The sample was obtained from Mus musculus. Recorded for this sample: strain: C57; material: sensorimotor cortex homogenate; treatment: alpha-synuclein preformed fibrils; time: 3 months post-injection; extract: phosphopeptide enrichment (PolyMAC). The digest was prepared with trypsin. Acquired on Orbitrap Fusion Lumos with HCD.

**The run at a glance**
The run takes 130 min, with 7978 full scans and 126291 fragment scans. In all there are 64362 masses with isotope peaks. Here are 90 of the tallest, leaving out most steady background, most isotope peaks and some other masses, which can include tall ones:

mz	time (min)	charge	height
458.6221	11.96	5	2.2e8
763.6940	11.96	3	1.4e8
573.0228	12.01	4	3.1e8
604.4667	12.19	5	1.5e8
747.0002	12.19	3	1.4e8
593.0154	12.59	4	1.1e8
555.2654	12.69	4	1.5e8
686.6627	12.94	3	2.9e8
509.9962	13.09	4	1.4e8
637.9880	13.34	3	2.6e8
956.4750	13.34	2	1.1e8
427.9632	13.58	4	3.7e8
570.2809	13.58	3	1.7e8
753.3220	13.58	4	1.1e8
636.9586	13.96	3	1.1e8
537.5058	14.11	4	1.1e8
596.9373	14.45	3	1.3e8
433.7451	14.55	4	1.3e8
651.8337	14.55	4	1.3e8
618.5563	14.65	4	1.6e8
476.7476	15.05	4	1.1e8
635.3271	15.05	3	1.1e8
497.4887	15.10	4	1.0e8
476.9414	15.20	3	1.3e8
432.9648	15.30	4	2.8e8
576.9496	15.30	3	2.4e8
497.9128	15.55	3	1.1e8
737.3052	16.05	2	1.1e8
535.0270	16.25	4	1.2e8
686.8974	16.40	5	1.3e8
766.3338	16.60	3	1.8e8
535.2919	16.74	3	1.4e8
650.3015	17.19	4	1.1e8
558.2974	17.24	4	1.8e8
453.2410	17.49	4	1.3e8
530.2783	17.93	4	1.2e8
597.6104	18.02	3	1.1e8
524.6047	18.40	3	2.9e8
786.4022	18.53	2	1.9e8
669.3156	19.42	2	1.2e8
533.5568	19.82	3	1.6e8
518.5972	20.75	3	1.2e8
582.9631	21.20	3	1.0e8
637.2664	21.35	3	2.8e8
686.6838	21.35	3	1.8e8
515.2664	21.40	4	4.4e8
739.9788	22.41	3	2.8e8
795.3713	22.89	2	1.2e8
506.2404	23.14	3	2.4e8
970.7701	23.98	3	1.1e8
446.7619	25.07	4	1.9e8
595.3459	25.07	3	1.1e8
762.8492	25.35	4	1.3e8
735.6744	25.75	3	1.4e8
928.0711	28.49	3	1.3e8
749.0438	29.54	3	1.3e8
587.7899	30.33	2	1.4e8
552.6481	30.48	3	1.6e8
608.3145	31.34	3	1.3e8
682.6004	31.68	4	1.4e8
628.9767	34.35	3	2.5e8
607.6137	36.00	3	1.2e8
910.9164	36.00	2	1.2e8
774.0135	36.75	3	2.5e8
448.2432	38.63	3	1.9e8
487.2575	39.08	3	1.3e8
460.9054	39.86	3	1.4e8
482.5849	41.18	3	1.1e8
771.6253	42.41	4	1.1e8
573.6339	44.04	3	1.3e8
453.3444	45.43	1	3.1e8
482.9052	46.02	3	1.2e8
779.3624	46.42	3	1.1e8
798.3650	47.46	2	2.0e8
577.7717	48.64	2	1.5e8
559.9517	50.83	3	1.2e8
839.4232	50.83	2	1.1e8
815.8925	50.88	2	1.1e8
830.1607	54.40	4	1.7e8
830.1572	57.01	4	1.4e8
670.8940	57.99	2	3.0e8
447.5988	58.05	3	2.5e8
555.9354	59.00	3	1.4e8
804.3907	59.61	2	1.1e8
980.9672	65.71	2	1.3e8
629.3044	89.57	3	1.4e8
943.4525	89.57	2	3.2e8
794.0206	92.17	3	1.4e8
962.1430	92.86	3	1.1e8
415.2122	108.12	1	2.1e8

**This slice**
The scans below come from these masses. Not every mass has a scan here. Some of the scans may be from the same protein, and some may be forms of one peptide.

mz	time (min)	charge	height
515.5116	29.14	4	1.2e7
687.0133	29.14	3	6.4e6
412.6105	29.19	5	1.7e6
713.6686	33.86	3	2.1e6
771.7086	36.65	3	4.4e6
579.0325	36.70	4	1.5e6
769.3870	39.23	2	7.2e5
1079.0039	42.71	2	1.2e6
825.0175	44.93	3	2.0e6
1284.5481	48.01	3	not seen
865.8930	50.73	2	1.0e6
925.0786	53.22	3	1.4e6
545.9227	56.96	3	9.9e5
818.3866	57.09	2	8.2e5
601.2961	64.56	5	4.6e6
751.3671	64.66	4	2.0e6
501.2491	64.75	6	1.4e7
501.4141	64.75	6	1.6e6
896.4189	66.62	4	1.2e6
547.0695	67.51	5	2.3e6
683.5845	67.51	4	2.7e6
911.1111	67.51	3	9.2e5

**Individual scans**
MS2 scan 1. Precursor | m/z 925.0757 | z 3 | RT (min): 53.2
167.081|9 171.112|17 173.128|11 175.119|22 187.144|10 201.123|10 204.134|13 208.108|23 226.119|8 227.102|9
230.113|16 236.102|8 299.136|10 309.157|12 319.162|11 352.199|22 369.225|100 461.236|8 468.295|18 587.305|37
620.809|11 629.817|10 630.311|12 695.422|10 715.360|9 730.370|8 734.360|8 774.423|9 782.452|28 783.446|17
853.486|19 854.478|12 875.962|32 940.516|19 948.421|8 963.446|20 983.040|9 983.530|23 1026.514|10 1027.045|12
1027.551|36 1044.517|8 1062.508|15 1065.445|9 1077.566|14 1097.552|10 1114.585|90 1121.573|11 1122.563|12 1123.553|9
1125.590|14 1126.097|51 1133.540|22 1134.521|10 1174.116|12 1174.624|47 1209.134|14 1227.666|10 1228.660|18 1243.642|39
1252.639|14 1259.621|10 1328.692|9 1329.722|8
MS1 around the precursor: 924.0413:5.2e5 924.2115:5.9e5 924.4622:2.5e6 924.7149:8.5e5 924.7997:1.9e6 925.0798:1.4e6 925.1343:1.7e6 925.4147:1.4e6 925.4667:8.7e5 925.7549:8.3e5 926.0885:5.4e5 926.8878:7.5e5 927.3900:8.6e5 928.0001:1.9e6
Peak annotations: 587.305: y5, 734.360: y6 +F, 963.446: y8 +DN, 1062.508: y9 +V, 1133.540: y10 +A, 201.123: b2 +IS, 1065.445: b9, 1044.517: y9-18, 173.128: a2
Plausible peptides:
- ISAEDRS[Phospho]PENTSSSVAVDNFPEVDK | weak
- ISAEDRSPENTSSS[Phospho]VAVDNFPEVDK | very weak
- ISAEDRSPENTS[Phospho]SSVAVDNFPEVDK | very weak
- ISAEDRSPENT[Phospho]SSSVAVDNFPEVDK | very weak

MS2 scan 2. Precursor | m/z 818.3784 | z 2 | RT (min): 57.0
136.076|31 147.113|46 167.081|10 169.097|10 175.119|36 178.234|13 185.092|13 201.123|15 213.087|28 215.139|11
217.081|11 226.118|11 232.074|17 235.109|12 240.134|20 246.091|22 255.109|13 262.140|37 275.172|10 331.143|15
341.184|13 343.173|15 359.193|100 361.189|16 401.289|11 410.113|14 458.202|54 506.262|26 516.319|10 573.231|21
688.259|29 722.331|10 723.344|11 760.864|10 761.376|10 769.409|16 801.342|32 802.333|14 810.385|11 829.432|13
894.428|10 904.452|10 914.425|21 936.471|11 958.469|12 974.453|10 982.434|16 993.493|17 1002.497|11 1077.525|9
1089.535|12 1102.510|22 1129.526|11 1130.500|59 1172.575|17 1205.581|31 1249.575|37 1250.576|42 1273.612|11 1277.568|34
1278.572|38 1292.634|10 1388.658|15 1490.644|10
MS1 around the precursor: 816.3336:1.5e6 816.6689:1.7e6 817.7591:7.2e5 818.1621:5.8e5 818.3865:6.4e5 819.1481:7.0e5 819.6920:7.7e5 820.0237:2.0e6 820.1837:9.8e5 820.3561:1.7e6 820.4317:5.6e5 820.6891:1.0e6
Peak annotations: 147.113: y1 +K, 262.140: y2 +D, 359.193: y3 +P, 506.262: y4 +F, 722.331: y6 +SE, 760.864: y13(2+), 343.173: b3 +DRA, 458.202: b4 +N[Deamidated], 573.231: b5 +D, 688.259: b6 +D, 801.342: b7 +L, 914.425: b8 +L, 1130.500: b10 +SE, 1277.568: b11 +F, 341.184: y3-18, 255.109: b2-17, 1102.510: a10, 1249.575: a11, 185.092: internal-PD-28, 201.123: internal-LS, 213.087: internal-PD, 217.081: internal-SE, 1250.576: a11 isotope, 1278.572: b11 isotope
Plausible peptides:
- DRAN[Deamidated]DDLLSEFPDK | very strong

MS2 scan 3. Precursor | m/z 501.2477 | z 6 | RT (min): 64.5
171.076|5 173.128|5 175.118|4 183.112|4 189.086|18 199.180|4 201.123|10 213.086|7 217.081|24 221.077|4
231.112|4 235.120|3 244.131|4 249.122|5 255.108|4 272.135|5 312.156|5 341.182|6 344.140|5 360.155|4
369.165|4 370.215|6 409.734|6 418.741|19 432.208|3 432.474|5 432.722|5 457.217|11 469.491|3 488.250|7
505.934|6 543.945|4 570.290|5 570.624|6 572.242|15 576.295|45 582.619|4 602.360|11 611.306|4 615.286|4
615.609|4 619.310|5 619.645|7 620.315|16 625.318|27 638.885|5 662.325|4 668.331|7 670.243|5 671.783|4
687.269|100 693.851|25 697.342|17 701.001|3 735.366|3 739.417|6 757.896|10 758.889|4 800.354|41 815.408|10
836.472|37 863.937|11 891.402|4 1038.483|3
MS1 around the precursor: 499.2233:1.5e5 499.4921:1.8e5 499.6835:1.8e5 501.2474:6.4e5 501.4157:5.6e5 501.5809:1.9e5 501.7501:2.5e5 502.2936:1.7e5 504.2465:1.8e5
Peak annotations: 602.360: y5, 739.417: y6 +H, 370.215: y6(2+), 836.472: y7 +P, 418.741: y7(2+), 620.315: y11(2+), 693.851: y12(2+) +F, 757.896: y13(2+) +K, 815.408: y14(2+) +D, 543.945: y14(3+), 863.937: y15(2+) +P, 576.295: y15(3+), 625.318: y16(3+) +F, 668.331: y17(3+) +E, 697.342: y18(3+) +S, 272.135: b2 +DR, 457.217: b4 +AN, 572.242: b5 +D, 687.269: b6 +D, 344.140: b6(2+), 800.354: b7 +L, 409.734: y7-18(2+), 611.306: y11-18(2+), 255.108: b2-17, 670.243: b6-17, 173.128: internal-LS-28, 183.112: internal-LS-18, 189.086: internal-SE-28, 201.123: internal-LS, 213.086: internal-PD, 217.081: internal-SE, 235.120: internal-PH, 244.131: internal-DK, 341.182: internal-PDK, 360.155: internal-FPD, 488.250: internal-FPDK
Plausible peptides:
- DRANDDLLSEFPDKFGSC[Carbamidomethyl]VPHTTRPK | very strong

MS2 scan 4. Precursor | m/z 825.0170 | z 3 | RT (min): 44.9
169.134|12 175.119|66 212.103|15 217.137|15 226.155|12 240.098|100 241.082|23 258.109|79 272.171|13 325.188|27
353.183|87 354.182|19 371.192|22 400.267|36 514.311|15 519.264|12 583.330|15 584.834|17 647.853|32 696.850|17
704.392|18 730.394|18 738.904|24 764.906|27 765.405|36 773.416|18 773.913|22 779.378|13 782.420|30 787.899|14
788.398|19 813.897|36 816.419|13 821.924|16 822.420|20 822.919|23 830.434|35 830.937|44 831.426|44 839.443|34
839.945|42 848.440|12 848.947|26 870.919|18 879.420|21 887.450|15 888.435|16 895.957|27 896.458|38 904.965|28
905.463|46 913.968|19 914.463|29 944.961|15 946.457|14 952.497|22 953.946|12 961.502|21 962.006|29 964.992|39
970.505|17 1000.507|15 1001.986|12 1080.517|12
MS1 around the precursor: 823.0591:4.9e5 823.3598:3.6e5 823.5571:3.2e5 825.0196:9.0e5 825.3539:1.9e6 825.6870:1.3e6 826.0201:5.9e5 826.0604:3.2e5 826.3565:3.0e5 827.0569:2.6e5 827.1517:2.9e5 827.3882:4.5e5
Peak annotations: 175.119: y1 +R, 400.267: y3 +PK, 514.311: y4 +N, 519.264: y8(2+), 258.109: b2 +EQ, 371.192: b3 +L, 583.330: y5-98, 584.834: y11-98(2+), 240.098: b2-18, 241.082: b2-17, 353.183: b3-18
Plausible peptides:
- EQLMNS[Phospho]SLGS[Phospho]GTASLRS[Phospho]NPKR | weak
- EQLMNSS[Phospho]LGS[Phospho]GTASLRS[Phospho]NPKR | very weak
- EQLMNS[Phospho]S[Phospho]LGSGTASLRS[Phospho]NPKR | very weak

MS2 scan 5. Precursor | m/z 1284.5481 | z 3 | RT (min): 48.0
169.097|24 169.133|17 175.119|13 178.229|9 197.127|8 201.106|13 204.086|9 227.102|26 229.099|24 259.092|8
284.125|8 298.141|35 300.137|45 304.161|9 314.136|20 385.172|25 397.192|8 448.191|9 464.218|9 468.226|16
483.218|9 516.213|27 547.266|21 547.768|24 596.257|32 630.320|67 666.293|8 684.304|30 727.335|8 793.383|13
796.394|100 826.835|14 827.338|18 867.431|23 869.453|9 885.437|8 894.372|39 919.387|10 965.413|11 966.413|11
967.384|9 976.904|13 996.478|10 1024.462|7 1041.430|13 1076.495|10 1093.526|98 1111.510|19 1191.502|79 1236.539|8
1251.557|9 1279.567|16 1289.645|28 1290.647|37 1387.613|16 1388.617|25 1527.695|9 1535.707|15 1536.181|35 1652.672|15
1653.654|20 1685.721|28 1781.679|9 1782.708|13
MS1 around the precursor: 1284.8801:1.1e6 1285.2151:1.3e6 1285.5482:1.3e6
Peak annotations: 175.119: y1 +R, 304.161: y2 +E, 630.320: y5 +PTQ, 894.372: y7 +PS[Phospho], 965.413: y8 +A, 1191.502: y10 +PE, 596.257: y10(2+), 1387.613: y12 +PV, 1685.721: y29(2+), 314.136: b3 +TDP, 385.172: b4 +A, 684.304: b7 +PMA, 796.394: y7-98, 867.431: y8-98, 996.478: y9-98, 1093.526: y10-98, 547.266: y10-98(2+), 1289.645: y12-98, 464.218: b5-18, 666.293: b7-18, 169.097: internal-PA, 169.133: internal-PV-28, 197.127: internal-PV, 201.106: internal-PM-28, 227.102: internal-EP, 229.099: internal-PM, 259.092: internal-EE, 284.125: internal-DPA, 298.141: internal-PEA, 300.137: internal-APM, 397.192: internal-PAPM, 468.226: internal-PAPMA, 547.768: y10-98(2+) isotope, 966.413: y8 isotope, 1290.647: y12-98 isotope, 1388.617: y12 isotope
Plausible peptides:
- TDPAPMAPPPRGEEEEEEEEDEPVPEAPS[Phospho]PTQER | strong

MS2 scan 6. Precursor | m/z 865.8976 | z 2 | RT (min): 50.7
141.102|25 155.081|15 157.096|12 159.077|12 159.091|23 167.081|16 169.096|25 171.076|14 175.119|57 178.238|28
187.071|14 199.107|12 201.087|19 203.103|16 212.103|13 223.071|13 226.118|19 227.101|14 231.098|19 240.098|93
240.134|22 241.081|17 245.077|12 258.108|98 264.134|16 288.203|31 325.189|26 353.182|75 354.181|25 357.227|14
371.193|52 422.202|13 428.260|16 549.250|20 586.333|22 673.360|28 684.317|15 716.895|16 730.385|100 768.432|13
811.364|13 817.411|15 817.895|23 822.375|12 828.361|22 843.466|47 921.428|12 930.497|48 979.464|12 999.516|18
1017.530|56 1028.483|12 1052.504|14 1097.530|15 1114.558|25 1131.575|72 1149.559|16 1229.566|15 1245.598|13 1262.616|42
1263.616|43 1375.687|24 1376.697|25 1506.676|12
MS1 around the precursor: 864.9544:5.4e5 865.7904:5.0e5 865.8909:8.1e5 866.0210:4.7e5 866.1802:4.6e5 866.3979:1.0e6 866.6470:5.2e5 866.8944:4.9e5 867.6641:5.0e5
Peak annotations: 175.119: y1 +R, 288.203: y2 +L, 684.317: y6, 828.361: y8 +GS, 1028.483: y10 +SL, 1229.566: y12 +NS, 258.108: b2 +EQ, 371.193: b3 +L, 357.227: y3-98, 428.260: y4-98, 586.333: y6-98, 673.360: y7-98, 730.385: y8-98, 843.466: y9-98, 930.497: y10-98, 1017.530: y11-98, 549.250: y11-18(2+), 1131.575: y12-98, 1262.616: y13-98, 1375.687: y14-98, 240.098: b2-18, 241.081: b2-17, 353.182: b3-18, 159.077: internal-GT, 1263.616: y13-98 isotope, 1376.697: y14-98 isotope
Plausible peptides:
- EQLMNSSLGSGTAS[Phospho]LR | very strong

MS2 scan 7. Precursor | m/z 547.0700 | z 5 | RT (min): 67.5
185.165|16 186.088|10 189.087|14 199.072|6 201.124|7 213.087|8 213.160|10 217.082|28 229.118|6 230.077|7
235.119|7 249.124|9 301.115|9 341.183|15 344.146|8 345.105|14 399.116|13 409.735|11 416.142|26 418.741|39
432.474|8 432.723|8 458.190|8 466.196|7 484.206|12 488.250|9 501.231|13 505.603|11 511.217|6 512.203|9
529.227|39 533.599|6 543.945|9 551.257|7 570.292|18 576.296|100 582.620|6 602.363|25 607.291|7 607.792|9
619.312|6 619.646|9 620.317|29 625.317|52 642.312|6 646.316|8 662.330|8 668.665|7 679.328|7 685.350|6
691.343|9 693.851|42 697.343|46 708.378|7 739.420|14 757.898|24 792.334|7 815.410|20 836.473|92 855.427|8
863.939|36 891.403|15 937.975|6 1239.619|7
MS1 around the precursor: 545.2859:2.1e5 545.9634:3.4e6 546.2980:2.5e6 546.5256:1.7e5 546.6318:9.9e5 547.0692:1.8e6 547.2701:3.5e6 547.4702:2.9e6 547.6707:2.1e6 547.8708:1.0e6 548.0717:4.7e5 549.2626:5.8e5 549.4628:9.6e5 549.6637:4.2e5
Relative to scan 3, the neutral mass is about 271.13 Da lighter. The peaks in common include that scan's y12(2+), y13(2+), y14(2+), y14(3+), y15(2+), y15(3+), y16(3+) and y18(3+). Shifted by that mass: that scan's b4 to 186.088 (b2 here), b5 to 301.115 (b3 here), b6 to 416.142 (b4 here), b7 to 529.227 (b5 here).
Peak annotations: 602.363: y5, 739.420: y6 +H, 836.473: y7 +P, 418.741: y7(2+), 1239.619: y11, 620.317: y11(2+), 693.851: y12(2+) +F, 757.898: y13(2+) +K, 505.603: y13(3+), 815.410: y14(2+) +D, 543.945: y14(3+), 863.939: y15(2+) +P, 576.296: y15(3+), 625.317: y16(3+) +F, 697.343: y18(3+) +SE, 186.088: b2 +AN, 301.115: b3 +D, 416.142: b4 +D, 529.227: b5 +L, 642.312: b6 +L, 409.735: y7-18(2+), 855.427: y15-17(2+), 399.116: b4-17, 511.217: b5-18, 512.203: b5-17, 501.231: a5, 189.087: internal-SE-28, 199.072: internal-SE-18, 201.124: internal-LS, 213.087: internal-PD, 217.082: internal-SE, 229.118: internal-DL, 230.077: internal-ND, 235.119: internal-PH, 341.183: internal-PDK, 344.146: internal-DDL, 345.105: internal-NDD, 458.190: internal-NDDL, 488.250: internal-FPDK
Plausible peptides:
- ANDDLLSEFPDKFGSC[Carbamidomethyl]VPHTTRPK | very strong

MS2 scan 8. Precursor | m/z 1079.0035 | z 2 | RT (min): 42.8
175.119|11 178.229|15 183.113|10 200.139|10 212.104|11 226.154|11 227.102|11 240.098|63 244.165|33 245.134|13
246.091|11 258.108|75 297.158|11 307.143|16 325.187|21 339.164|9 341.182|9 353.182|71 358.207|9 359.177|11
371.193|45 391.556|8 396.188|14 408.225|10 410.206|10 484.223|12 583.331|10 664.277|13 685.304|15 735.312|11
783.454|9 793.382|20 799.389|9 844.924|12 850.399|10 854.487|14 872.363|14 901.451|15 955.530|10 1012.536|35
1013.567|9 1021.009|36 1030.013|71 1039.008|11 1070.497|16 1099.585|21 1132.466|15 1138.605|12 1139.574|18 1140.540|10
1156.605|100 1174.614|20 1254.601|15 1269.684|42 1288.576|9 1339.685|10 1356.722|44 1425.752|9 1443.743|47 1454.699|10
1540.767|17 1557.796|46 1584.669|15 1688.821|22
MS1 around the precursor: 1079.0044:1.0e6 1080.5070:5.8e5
Relative to scan 6, this peptide measures about 426.21 Da heavier. The peaks in common include scan 6's b2 and b3. Shifted by that mass: that scan's y10 to 1454.699 (y14 here).
Peak annotations: 244.165: y2 +PK, 358.207: y3 +N, 1454.699: y14, 258.108: b2 +EQ, 371.193: b3 +L, 226.154: y2-18, 341.182: y3-17, 583.331: y5-98, 664.277: y5-17, 783.454: y7-98, 854.487: y8-98, 955.530: y9-98, 1099.585: y11-98, 1156.605: y12-98, 1269.684: y13-98, 1356.722: y14-98, 1443.743: y15-98, 1557.796: y16-98, 844.924: y17-98(2+), 240.098: b2-18, 353.182: b3-18, 484.223: b4-18, 685.304: b6-18, 1030.013: precursor-98(2+), 1070.497: precursor-17(2+), 212.104: internal-NP, 245.134: internal-LM, 246.091: internal-MN, 359.177: internal-LMN
Plausible peptides:
- EQLMNSSLGSGTASLRS[Phospho]NPK | strong
- EQLMNSSLGSGTAS[Phospho]LRSNPK | very weak

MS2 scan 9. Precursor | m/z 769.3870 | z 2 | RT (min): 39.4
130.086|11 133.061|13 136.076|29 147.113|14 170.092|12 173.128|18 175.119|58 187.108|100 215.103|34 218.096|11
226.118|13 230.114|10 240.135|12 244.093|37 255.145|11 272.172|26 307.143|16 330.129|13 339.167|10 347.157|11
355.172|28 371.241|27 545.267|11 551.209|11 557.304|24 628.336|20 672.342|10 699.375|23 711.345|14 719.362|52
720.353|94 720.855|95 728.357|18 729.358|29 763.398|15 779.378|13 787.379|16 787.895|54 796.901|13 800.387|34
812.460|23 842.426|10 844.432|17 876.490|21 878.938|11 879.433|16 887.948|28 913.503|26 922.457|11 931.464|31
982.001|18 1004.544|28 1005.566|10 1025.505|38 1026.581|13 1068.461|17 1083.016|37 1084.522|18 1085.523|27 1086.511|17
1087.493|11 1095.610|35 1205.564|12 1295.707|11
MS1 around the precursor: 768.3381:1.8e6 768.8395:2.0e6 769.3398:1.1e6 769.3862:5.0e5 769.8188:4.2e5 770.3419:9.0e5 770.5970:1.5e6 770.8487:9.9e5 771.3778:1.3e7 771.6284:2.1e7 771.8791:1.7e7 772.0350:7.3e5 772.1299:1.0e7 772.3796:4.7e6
Peak annotations: 175.119: y1 +R, 557.304: y5, 628.336: y6 +A, 699.375: y7 +A, 812.460: y8 +L, 913.503: y9 +T, 1026.581: y10 +L, 1095.610: y11-98
Plausible peptides:
- SEKS[Phospho]LTLAAPGEVR | moderate
- S[Phospho]EKSLTLAAPGEVR | very weak

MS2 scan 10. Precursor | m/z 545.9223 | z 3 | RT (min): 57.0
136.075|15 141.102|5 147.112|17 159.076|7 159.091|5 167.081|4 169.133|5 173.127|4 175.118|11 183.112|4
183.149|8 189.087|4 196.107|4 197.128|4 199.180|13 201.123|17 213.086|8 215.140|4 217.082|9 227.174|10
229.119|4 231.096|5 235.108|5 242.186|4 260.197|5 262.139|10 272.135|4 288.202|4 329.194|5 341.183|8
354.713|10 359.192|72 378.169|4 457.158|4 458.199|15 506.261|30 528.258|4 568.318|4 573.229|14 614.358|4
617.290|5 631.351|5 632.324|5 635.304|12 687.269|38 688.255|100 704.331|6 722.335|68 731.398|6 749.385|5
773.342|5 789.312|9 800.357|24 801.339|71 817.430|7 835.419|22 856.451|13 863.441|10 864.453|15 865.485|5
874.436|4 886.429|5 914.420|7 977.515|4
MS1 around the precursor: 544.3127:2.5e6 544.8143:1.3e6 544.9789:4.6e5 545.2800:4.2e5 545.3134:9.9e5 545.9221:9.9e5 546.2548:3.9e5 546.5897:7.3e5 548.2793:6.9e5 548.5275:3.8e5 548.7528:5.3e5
Same neutral mass as scan 2, at another charge and at about the same time. Shared peaks include scan 2's b6, b7, b8, y1, y2, y3, y4 and y6.
Peak annotations: 147.112: y1 +K, 262.139: y2 +D, 359.192: y3 +P, 506.261: y4 +F, 635.304: y5 +E, 722.335: y6 +S, 835.419: y7 +L, 272.135: b2 +DR, 458.199: b4 +AN[Deamidated], 573.229: b5 +D, 688.255: b6 +D, 801.339: b7 +L, 914.420: b8 +L, 341.183: y3-18, 617.290: y5-18, 704.331: y6-18, 773.342: a7, 886.429: a8, 173.127: internal-LS-28, 183.112: internal-LS-18, 189.087: internal-SE-28, 199.180: internal-LL-28, 201.123: internal-LS, 213.086: internal-PD, 217.082: internal-SE, 227.174: internal-LL, 229.119: internal-DL
Plausible peptides:
- DRAN[Deamidated]DDLLSEFPDK | very strong

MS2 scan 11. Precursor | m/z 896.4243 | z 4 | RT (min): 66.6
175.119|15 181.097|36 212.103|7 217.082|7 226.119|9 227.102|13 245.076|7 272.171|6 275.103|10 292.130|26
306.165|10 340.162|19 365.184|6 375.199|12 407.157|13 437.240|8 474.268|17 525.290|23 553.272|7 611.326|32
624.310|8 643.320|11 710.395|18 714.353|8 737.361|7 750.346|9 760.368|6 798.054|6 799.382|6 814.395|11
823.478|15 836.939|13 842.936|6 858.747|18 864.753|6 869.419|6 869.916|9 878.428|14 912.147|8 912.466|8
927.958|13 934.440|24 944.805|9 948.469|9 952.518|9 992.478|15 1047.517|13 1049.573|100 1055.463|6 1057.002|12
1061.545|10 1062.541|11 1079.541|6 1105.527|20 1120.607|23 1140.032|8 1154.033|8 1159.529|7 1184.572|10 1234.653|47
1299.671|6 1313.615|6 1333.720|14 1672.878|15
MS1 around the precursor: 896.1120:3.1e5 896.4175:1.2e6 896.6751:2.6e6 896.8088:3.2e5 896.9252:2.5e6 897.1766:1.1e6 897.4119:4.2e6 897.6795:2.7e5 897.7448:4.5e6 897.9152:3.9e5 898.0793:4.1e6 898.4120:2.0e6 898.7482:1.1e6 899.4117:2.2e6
Peak annotations: 175.119: y1 +R, 375.199: y3 +AE, 474.268: y4 +V, 611.326: y5 +H, 306.165: y5(2+), 710.395: y6 +V, 823.478: y7 +L, 952.518: y8 +E, 1049.573: y9 +P, 525.290: y9(2+), 1120.607: y10 +A, 1234.653: y11 +N, 1333.720: y12 +V, 1672.878: y15 +PNQ, 836.939: y15(2+), 292.130: b2 +YQ, 407.157: b3 +D, 275.103: b2-17, 212.103: internal-PN, 217.082: internal-DT, 227.102: internal-PE, 245.076: internal-DE, 340.162: internal-PNQ, 437.240: internal-PPLE, 553.272: internal-PNQVN, 624.310: internal-PNQVNA
Plausible peptides:
- YQDEDTPPLEHS[Phospho]PAHLPNQVNAPELVHVAER | weak
- YQDEDT[Phospho]PPLEHSPAHLPNQVNAPELVHVAER | weak

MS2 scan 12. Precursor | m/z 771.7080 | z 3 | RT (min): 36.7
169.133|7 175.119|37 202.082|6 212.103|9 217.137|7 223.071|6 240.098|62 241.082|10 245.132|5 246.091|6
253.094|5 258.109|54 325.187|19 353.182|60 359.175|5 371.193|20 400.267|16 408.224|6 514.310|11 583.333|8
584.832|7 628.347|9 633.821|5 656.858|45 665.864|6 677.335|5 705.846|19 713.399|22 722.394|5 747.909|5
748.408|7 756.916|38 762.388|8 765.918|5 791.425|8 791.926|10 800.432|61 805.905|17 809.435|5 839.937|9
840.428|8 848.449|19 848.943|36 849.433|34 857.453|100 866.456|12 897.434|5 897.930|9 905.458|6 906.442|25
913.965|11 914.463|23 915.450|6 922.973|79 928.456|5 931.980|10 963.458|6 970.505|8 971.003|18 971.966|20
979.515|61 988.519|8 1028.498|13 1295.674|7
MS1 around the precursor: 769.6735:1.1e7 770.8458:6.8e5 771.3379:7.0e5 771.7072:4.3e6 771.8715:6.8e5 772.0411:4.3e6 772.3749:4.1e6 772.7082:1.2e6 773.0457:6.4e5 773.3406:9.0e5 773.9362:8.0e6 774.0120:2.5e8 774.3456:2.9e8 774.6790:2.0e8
Against scan 8, the neutral mass is about 156.11 Da heavier. Shared peaks include scan 8's b2 and b3. Moved by the same mass: scan 8's y2 to 400.267 (y3 here), y3 to 514.310 (y4 here).
Peak annotations: 175.119: y1 +R, 400.267: y3 +PK, 514.310: y4 +N, 633.821: y11(2+), 677.335: y12(2+) +S, 705.846: y13(2+) +G, 762.388: y14(2+) +L, 805.905: y15(2+) +S, 906.442: y17(2+) +NS, 971.966: y18(2+) +M, 1028.498: y19(2+) +L, 258.109: b2 +EQ, 371.193: b3 +L, 583.333: y5-98, 584.832: y11-98(2+), 628.347: y12-98(2+), 656.858: y13-98(2+), 713.399: y14-98(2+), 756.916: y15-98(2+), 800.432: y16-98(2+), 857.453: y17-98(2+), 897.434: y17-18(2+), 897.930: y17-17(2+), 922.973: y18-98(2+), 963.458: y18-17(2+), 979.515: y19-98(2+), 240.098: b2-18, 241.082: b2-17, 353.182: b3-18, 202.082: internal-NS, 212.103: internal-NP, 217.137: internal-LM-28, 245.132: internal-LM, 246.091: internal-MN, 359.175: internal-LMN
Plausible peptides:
- EQLMNSSLGSGTASLRS[Phospho]NPKR | moderate
- EQLMNSSLGSGTAS[Phospho]LRSNPKR | very weak
- EQLMNSSLGSGT[Phospho]ASLRSNPKR | very weak

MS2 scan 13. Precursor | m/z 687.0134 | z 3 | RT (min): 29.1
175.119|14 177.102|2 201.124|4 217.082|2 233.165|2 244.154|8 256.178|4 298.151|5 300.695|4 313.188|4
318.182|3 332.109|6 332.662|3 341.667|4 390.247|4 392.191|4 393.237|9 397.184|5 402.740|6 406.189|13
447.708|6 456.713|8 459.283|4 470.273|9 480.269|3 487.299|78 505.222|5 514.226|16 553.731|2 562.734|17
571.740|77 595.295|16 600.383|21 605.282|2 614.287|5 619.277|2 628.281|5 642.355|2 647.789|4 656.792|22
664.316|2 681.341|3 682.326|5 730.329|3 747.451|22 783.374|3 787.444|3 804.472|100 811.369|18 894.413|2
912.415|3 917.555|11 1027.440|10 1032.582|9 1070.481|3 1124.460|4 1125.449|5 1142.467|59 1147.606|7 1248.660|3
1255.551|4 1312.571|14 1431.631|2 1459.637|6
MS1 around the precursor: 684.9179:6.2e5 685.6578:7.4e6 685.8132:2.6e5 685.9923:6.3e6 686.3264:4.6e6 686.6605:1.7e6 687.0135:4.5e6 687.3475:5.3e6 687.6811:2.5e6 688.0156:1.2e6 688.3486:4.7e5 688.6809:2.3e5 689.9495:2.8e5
Peak annotations: 175.119: y1 +R, 390.247: y3 +SK, 487.299: y4 +P, 244.154: y4(2+), 600.383: y5 +I, 300.695: y5(2+), 747.451: y6 +F, 804.472: y7 +G, 402.740: y7(2+), 917.555: y8 +I, 459.283: y8(2+), 1032.582: y9 +D, 1147.606: y10 +D, 1248.660: y11 +T, 256.178: b2 +RV, 393.237: b3 +H, 480.269: b4 +S, 595.295: b5 +D, 298.151: b5(2+), 682.326: b6 +S, 341.667: b6(2+), 811.369: b7 +E, 406.189: b7(2+), 912.415: b8 +T, 456.713: b8(2+), 1027.440: b9 +D, 514.226: b9(2+), 1142.467: b10 +D, 571.740: b10(2+), 1255.551: b11 +I, 628.281: b11(2+), 1312.571: b12 +G, 656.792: b12(2+), 1459.637: b13 +F, 730.329: b13(2+), 470.273: y4-17, 787.444: y7-17, 664.316: b6-18, 332.662: b6-18(2+), 397.184: b7-18(2+), 894.413: b8-18, 447.708: b8-18(2+), 505.222: b9-18(2+), 1124.460: b10-18, 1125.449: b10-17, 562.734: b10-18(2+), 619.277: b11-18(2+), 647.789: b12-18(2+), 783.374: a7, 681.341: precursor-17(3+), 217.082: internal-SE, 313.188: internal-PSK, 318.182: internal-IGF, 332.109: internal-DSE
Plausible peptides:
- RVHSDSETDDIGFIPSKR | very strong

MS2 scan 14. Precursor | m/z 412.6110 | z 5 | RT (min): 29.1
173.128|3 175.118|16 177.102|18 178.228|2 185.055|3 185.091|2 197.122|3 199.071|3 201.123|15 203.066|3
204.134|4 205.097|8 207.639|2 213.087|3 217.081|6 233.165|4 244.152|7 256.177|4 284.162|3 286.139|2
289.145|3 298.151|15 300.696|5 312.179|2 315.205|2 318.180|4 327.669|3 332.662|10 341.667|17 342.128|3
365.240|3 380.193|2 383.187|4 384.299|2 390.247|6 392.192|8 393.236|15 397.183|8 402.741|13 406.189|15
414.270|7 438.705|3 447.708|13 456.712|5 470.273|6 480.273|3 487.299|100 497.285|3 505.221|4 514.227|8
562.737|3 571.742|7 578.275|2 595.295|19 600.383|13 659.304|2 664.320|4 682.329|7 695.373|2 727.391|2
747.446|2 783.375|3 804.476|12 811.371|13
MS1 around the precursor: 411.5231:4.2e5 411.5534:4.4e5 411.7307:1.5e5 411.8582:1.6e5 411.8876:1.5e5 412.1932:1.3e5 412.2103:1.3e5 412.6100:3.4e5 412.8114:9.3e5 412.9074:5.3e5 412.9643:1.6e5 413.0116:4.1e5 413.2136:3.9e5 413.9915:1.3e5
Same neutral mass as scan 13, in a different charge state and at about the same time. Recurring here: that scan's y3, y4, y4(2+), y5, y5(2+), y6, y7 and y7(2+).
Peak annotations: 175.118: y1 +R, 390.247: y3 +SK, 487.299: y4 +P, 244.152: y4(2+), 600.383: y5 +I, 300.696: y5(2+), 747.446: y6 +F, 804.476: y7 +G, 402.741: y7(2+), 256.177: b2 +RV, 393.236: b3 +H, 197.122: b3(2+), 480.273: b4 +S, 595.295: b5 +D, 298.151: b5(2+), 682.329: b6 +S, 341.667: b6(2+), 811.371: b7 +E, 406.189: b7(2+), 456.712: b8(2+) +T, 514.227: b9(2+) +D, 571.742: b10(2+) +D, 470.273: y4-17, 578.275: b5-17, 289.145: b5-18(2+), 664.320: b6-18, 332.662: b6-18(2+), 397.183: b7-18(2+), 447.708: b8-18(2+), 505.221: b9-18(2+), 562.737: b10-18(2+), 365.240: a3, 783.375: a7, 177.102: internal-GF-28, 185.055: internal-SD-18, 185.091: internal-PS, 199.071: internal-SE-18, 203.066: internal-SD, 205.097: internal-GF, 217.081: internal-SE, 286.139: internal-DIG, 318.180: internal-IGF
Plausible peptides:
- RVHSDSETDDIGFIPSKR | very strong

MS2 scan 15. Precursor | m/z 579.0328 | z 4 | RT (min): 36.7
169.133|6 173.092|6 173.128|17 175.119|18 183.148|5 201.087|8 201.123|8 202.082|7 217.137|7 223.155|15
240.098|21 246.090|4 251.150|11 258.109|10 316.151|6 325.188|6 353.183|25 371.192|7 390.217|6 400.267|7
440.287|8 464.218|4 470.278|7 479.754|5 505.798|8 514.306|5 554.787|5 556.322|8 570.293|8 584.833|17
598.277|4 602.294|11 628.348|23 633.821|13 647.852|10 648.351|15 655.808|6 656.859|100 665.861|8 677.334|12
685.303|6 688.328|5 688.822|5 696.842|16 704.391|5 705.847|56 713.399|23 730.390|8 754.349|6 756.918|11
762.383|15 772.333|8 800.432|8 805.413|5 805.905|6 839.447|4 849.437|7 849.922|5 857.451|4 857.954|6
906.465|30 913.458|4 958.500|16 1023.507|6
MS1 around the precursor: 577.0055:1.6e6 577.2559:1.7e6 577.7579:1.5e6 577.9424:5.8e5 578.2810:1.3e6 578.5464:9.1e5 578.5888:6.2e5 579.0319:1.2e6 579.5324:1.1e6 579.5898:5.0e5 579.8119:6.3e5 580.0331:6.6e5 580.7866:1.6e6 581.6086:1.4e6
Compared with scan 8, the neutral mass is about 156.11 Da heavier. The peaks in common include that scan's b2 and b3. Moved by the same mass: that scan's y2 to 400.267 (y3 here), y3 to 514.306 (y4 here).
Peak annotations: 175.119: y1 +R, 400.267: y3 +PK, 514.306: y4 +N, 554.787: y9(2+), 633.821: y11(2+) +GT, 677.334: y12(2+) +S, 705.847: y13(2+) +G, 762.383: y14(2+) +L, 805.905: y15(2+) +S, 258.109: b2 +EQ, 371.192: b3 +L, 470.278: y8-98(2+), 505.798: y9-98(2+), 556.322: y10-98(2+), 584.833: y11-98(2+), 628.348: y12-98(2+), 656.859: y13-98(2+), 696.842: y13-18(2+), 713.399: y14-98(2+), 756.918: y15-98(2+), 800.432: y16-98(2+), 857.451: y17-98(2+), 240.098: b2-18, 353.183: b3-18, 685.303: b6-18, 772.333: b7-18, 173.092: internal-TA, 202.082: internal-NS, 246.090: internal-MN, 857.954: y17-98(2+) isotope
Plausible peptides:
- EQLMNSSLGSGTAS[Phospho]LRSNPKR | weak
- EQLMNSSLGSGTASLRS[Phospho]NPKR | weak
Probable second peptide in the scan: TVDLKPDWGK, 2+, precursor 579.81. Ions: 201.123: b2, 316.151: b3, 602.294: y5, 730.390: y6, 958.500: y8

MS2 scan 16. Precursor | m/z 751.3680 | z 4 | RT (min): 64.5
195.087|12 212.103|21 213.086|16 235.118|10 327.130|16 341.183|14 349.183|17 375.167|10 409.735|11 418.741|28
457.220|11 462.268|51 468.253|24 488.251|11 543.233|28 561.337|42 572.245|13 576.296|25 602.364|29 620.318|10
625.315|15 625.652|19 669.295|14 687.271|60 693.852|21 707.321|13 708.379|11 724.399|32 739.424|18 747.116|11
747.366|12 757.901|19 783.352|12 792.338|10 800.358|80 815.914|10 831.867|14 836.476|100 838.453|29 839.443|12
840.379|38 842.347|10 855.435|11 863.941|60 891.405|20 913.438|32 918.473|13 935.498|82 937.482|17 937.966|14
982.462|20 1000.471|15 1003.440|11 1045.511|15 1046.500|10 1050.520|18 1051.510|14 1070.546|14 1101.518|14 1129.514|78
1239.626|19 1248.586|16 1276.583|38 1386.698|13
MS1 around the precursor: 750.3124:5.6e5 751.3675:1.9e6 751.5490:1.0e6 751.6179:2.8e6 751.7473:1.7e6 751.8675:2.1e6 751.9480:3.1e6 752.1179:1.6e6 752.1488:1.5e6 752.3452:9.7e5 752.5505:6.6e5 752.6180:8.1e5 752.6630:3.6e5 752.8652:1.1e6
The same neutral mass as scan 3, in a different charge state and at about the same time. Recurring here: that scan's y7, y7(2+), y11(2+), y12(2+), y13(2+), y15(2+), y15(3+) and y16(3+).
Peak annotations: 602.364: y5, 739.424: y6 +H, 836.476: y7 +P, 418.741: y7(2+), 1239.626: y11, 620.318: y11(2+), 1386.698: y12 +F, 693.852: y12(2+), 757.901: y13(2+) +K, 863.941: y15(2+) +PD, 576.296: y15(3+), 937.482: y16(2+) +F, 625.315: y16(3+), 1045.511: y18(2+) +SE, 457.220: b4, 572.245: b5 +D, 687.271: b6 +D, 800.358: b7 +L, 913.438: b8 +L, 1000.471: b9 +S, 1129.514: b10 +E, 1276.583: b11 +F, 409.735: y7-18(2+), 982.462: b9-18, 1101.518: a10, 1248.586: a11, 747.116: precursor-17(4+), 213.086: internal-PD, 235.118: internal-PH, 341.183: internal-PDK, 488.251: internal-FPDK, 625.652: y16(3+) isotope, 747.366: precursor-17(4+) isotope
Plausible peptides:
- DRANDDLLSEFPDKFGSC[Carbamidomethyl]VPHTTRPK | very strong

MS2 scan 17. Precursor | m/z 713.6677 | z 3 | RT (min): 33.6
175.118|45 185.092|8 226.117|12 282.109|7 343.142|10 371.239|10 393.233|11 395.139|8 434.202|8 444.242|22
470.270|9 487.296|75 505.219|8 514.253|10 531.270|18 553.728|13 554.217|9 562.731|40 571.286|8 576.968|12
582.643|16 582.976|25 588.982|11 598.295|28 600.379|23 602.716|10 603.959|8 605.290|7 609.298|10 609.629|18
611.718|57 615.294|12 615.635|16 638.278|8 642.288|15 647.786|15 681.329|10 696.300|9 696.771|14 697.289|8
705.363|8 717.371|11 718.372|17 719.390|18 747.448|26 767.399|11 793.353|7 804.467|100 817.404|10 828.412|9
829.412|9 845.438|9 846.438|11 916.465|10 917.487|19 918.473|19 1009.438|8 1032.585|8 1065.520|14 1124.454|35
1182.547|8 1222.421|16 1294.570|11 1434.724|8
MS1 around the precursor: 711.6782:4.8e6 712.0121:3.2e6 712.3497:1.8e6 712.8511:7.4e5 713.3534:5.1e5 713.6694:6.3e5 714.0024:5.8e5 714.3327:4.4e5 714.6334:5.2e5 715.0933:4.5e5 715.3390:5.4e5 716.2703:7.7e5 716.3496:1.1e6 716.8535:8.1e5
Against scan 14, this peptide measures about 79.96 Da heavier. The peaks in common include that scan's b3, y1, y4, y5, y6 and y7. Shifted by that mass, divided by the ion's charge: that scan's b10(2+) to 611.718.
Peak annotations: 175.118: y1 +R, 487.296: y4 +PSK, 600.379: y5 +I, 747.448: y6 +F, 804.467: y7 +G, 1032.585: y9 +DI, 393.233: b3 +RVH, 1222.421: b10, 611.718: b10(2+), 696.771: b12(2+) +IG, 470.270: y4-17, 793.353: b7-98, 505.219: b9-98(2+), 1124.454: b10-98, 562.731: b10-98(2+), 602.716: b10-18(2+), 647.786: b12-98(2+), 185.092: internal-PS
Plausible peptides:
- RVHS[Phospho]DSETDDIGFIPSKR | weak
- RVHSDS[Phospho]ETDDIGFIPSKR | very weak
- RVHSDSET[Phospho]DDIGFIPSKR | very weak
Probable second peptide in the scan: LSC[Carbamidomethyl]FAQSVSPAEK, 2+, precursor 712.35. Ions: 444.242: y4, 531.270: y5, 717.371: y7, 916.465: y9

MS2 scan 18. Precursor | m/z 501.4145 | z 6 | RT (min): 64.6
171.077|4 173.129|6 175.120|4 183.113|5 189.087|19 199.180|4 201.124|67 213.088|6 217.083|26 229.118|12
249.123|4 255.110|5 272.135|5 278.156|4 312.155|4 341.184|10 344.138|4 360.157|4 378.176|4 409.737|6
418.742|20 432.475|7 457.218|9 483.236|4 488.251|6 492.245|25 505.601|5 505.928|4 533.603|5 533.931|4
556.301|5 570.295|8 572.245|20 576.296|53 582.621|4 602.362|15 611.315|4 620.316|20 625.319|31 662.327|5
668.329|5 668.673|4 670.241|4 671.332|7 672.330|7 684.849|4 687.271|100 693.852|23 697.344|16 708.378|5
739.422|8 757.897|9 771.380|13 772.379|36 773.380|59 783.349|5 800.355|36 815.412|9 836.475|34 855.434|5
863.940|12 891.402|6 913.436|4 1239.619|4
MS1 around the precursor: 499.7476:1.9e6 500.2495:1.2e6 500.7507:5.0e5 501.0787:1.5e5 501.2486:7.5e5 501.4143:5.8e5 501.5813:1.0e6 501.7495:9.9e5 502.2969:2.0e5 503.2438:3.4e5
Peak annotations: 602.362: y5, 739.422: y6 +H, 836.475: y7 +P, 418.742: y7(2+), 1239.619: y11, 620.316: y11(2+), 693.852: y12(2+) +F, 757.897: y13(2+) +K, 505.601: y13(3+), 815.412: y14(2+) +D, 863.940: y15(2+) +P, 576.296: y15(3+), 625.319: y16(3+) +F, 668.329: y17(3+) +E, 697.344: y18(3+) +S, 272.135: b2 +DR, 457.218: b4 +AN, 572.245: b5 +D, 687.271: b6 +D, 344.138: b6(2+), 800.355: b7 +L, 913.436: b8 +L, 409.737: y7-18(2+), 611.315: y11-18(2+), 684.849: y12-18(2+), 855.434: y15-17(2+), 255.110: b2-17, 670.241: b6-17, 173.129: internal-LS-28, 183.113: internal-LS-18, 189.087: internal-SE-28, 201.124: internal-LS, 213.088: internal-PD, 217.083: internal-SE, 229.118: internal-DL, 341.184: internal-PDK, 360.157: internal-FPD, 488.251: internal-FPDK
Plausible peptides:
- DRANDDLLSEFPDKFGSC[Carbamidomethyl]VPHTTRPK at M+1 | very strong

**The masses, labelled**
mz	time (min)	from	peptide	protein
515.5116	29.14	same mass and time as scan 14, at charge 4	RVHSDSETDDIGFIPSKR	Dlg4
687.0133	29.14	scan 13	RVHSDSETDDIGFIPSKR	Dlg4
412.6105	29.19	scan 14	RVHSDSETDDIGFIPSKR	Dlg4
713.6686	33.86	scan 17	RVHS[Phospho]DSETDDIGFIPSKR (site uncertain)	Dlg4
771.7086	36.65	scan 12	EQLMNSSLGSGTASLRS[Phospho]NPKR (site uncertain)	Dlg4
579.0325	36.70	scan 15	EQLMNSSLGSGTAS[Phospho]LRSNPKR (site uncertain)	Dlg4
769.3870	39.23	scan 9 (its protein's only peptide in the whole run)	SEKS[Phospho]LTLAAPGEVR (site uncertain)	Kcna6 (rests on one peptide)
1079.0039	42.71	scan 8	EQLMNSSLGSGTASLRS[Phospho]NPK (site uncertain)	Dlg4
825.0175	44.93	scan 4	EQLMNS[Phospho]SLGS[Phospho]GTASLRS[Phospho]NPKR (only a guess)	Dlg4, if the peptide is right
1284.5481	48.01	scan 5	TDPAPMAPPPRGEEEEEEEEDEPVPEAPS[Phospho]PTQER	Clip3
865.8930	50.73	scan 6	EQLMNSSLGSGTAS[Phospho]LR	Dlg4
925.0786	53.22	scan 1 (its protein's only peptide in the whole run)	ISAEDRS[Phospho]PENTSSSVAVDNFPEVDK (uncertain)	Ccdc186, if the peptide is right (rests on one peptide)
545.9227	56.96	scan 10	DRAN[Deamidated]DDLLSEFPDK	Dlg4
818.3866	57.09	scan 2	DRAN[Deamidated]DDLLSEFPDK	Dlg4
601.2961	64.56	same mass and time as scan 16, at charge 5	DRANDDLLSEFPDKFGSC[Carbamidomethyl]VPHTTRPK	Dlg4
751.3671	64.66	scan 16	DRANDDLLSEFPDKFGSC[Carbamidomethyl]VPHTTRPK	Dlg4
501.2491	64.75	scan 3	DRANDDLLSEFPDKFGSC[Carbamidomethyl]VPHTTRPK	Dlg4
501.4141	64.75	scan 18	DRANDDLLSEFPDKFGSC[Carbamidomethyl]VPHTTRPK at M+1	Dlg4
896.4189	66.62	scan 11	YQDEDTPPLEHS[Phospho]PAHLPNQVNAPELVHVAER (site uncertain)	a variant or close relative of Dlg4
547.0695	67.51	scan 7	ANDDLLSEFPDKFGSC[Carbamidomethyl]VPHTTRPK	Dlg4
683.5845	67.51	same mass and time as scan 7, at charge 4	ANDDLLSEFPDKFGSC[Carbamidomethyl]VPHTTRPK	Dlg4
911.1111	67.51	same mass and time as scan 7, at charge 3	ANDDLLSEFPDKFGSC[Carbamidomethyl]VPHTTRPK	Dlg4

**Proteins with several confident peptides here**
- Scans 2, 3, 6, 7, 8, 10, 11, 12, 13, 14, 15, 16, 17 and 18: 8 peptides of Disks large homolog 4 (Dlg4, Q62108) or of its close relatives. Scan 4 may belong here too.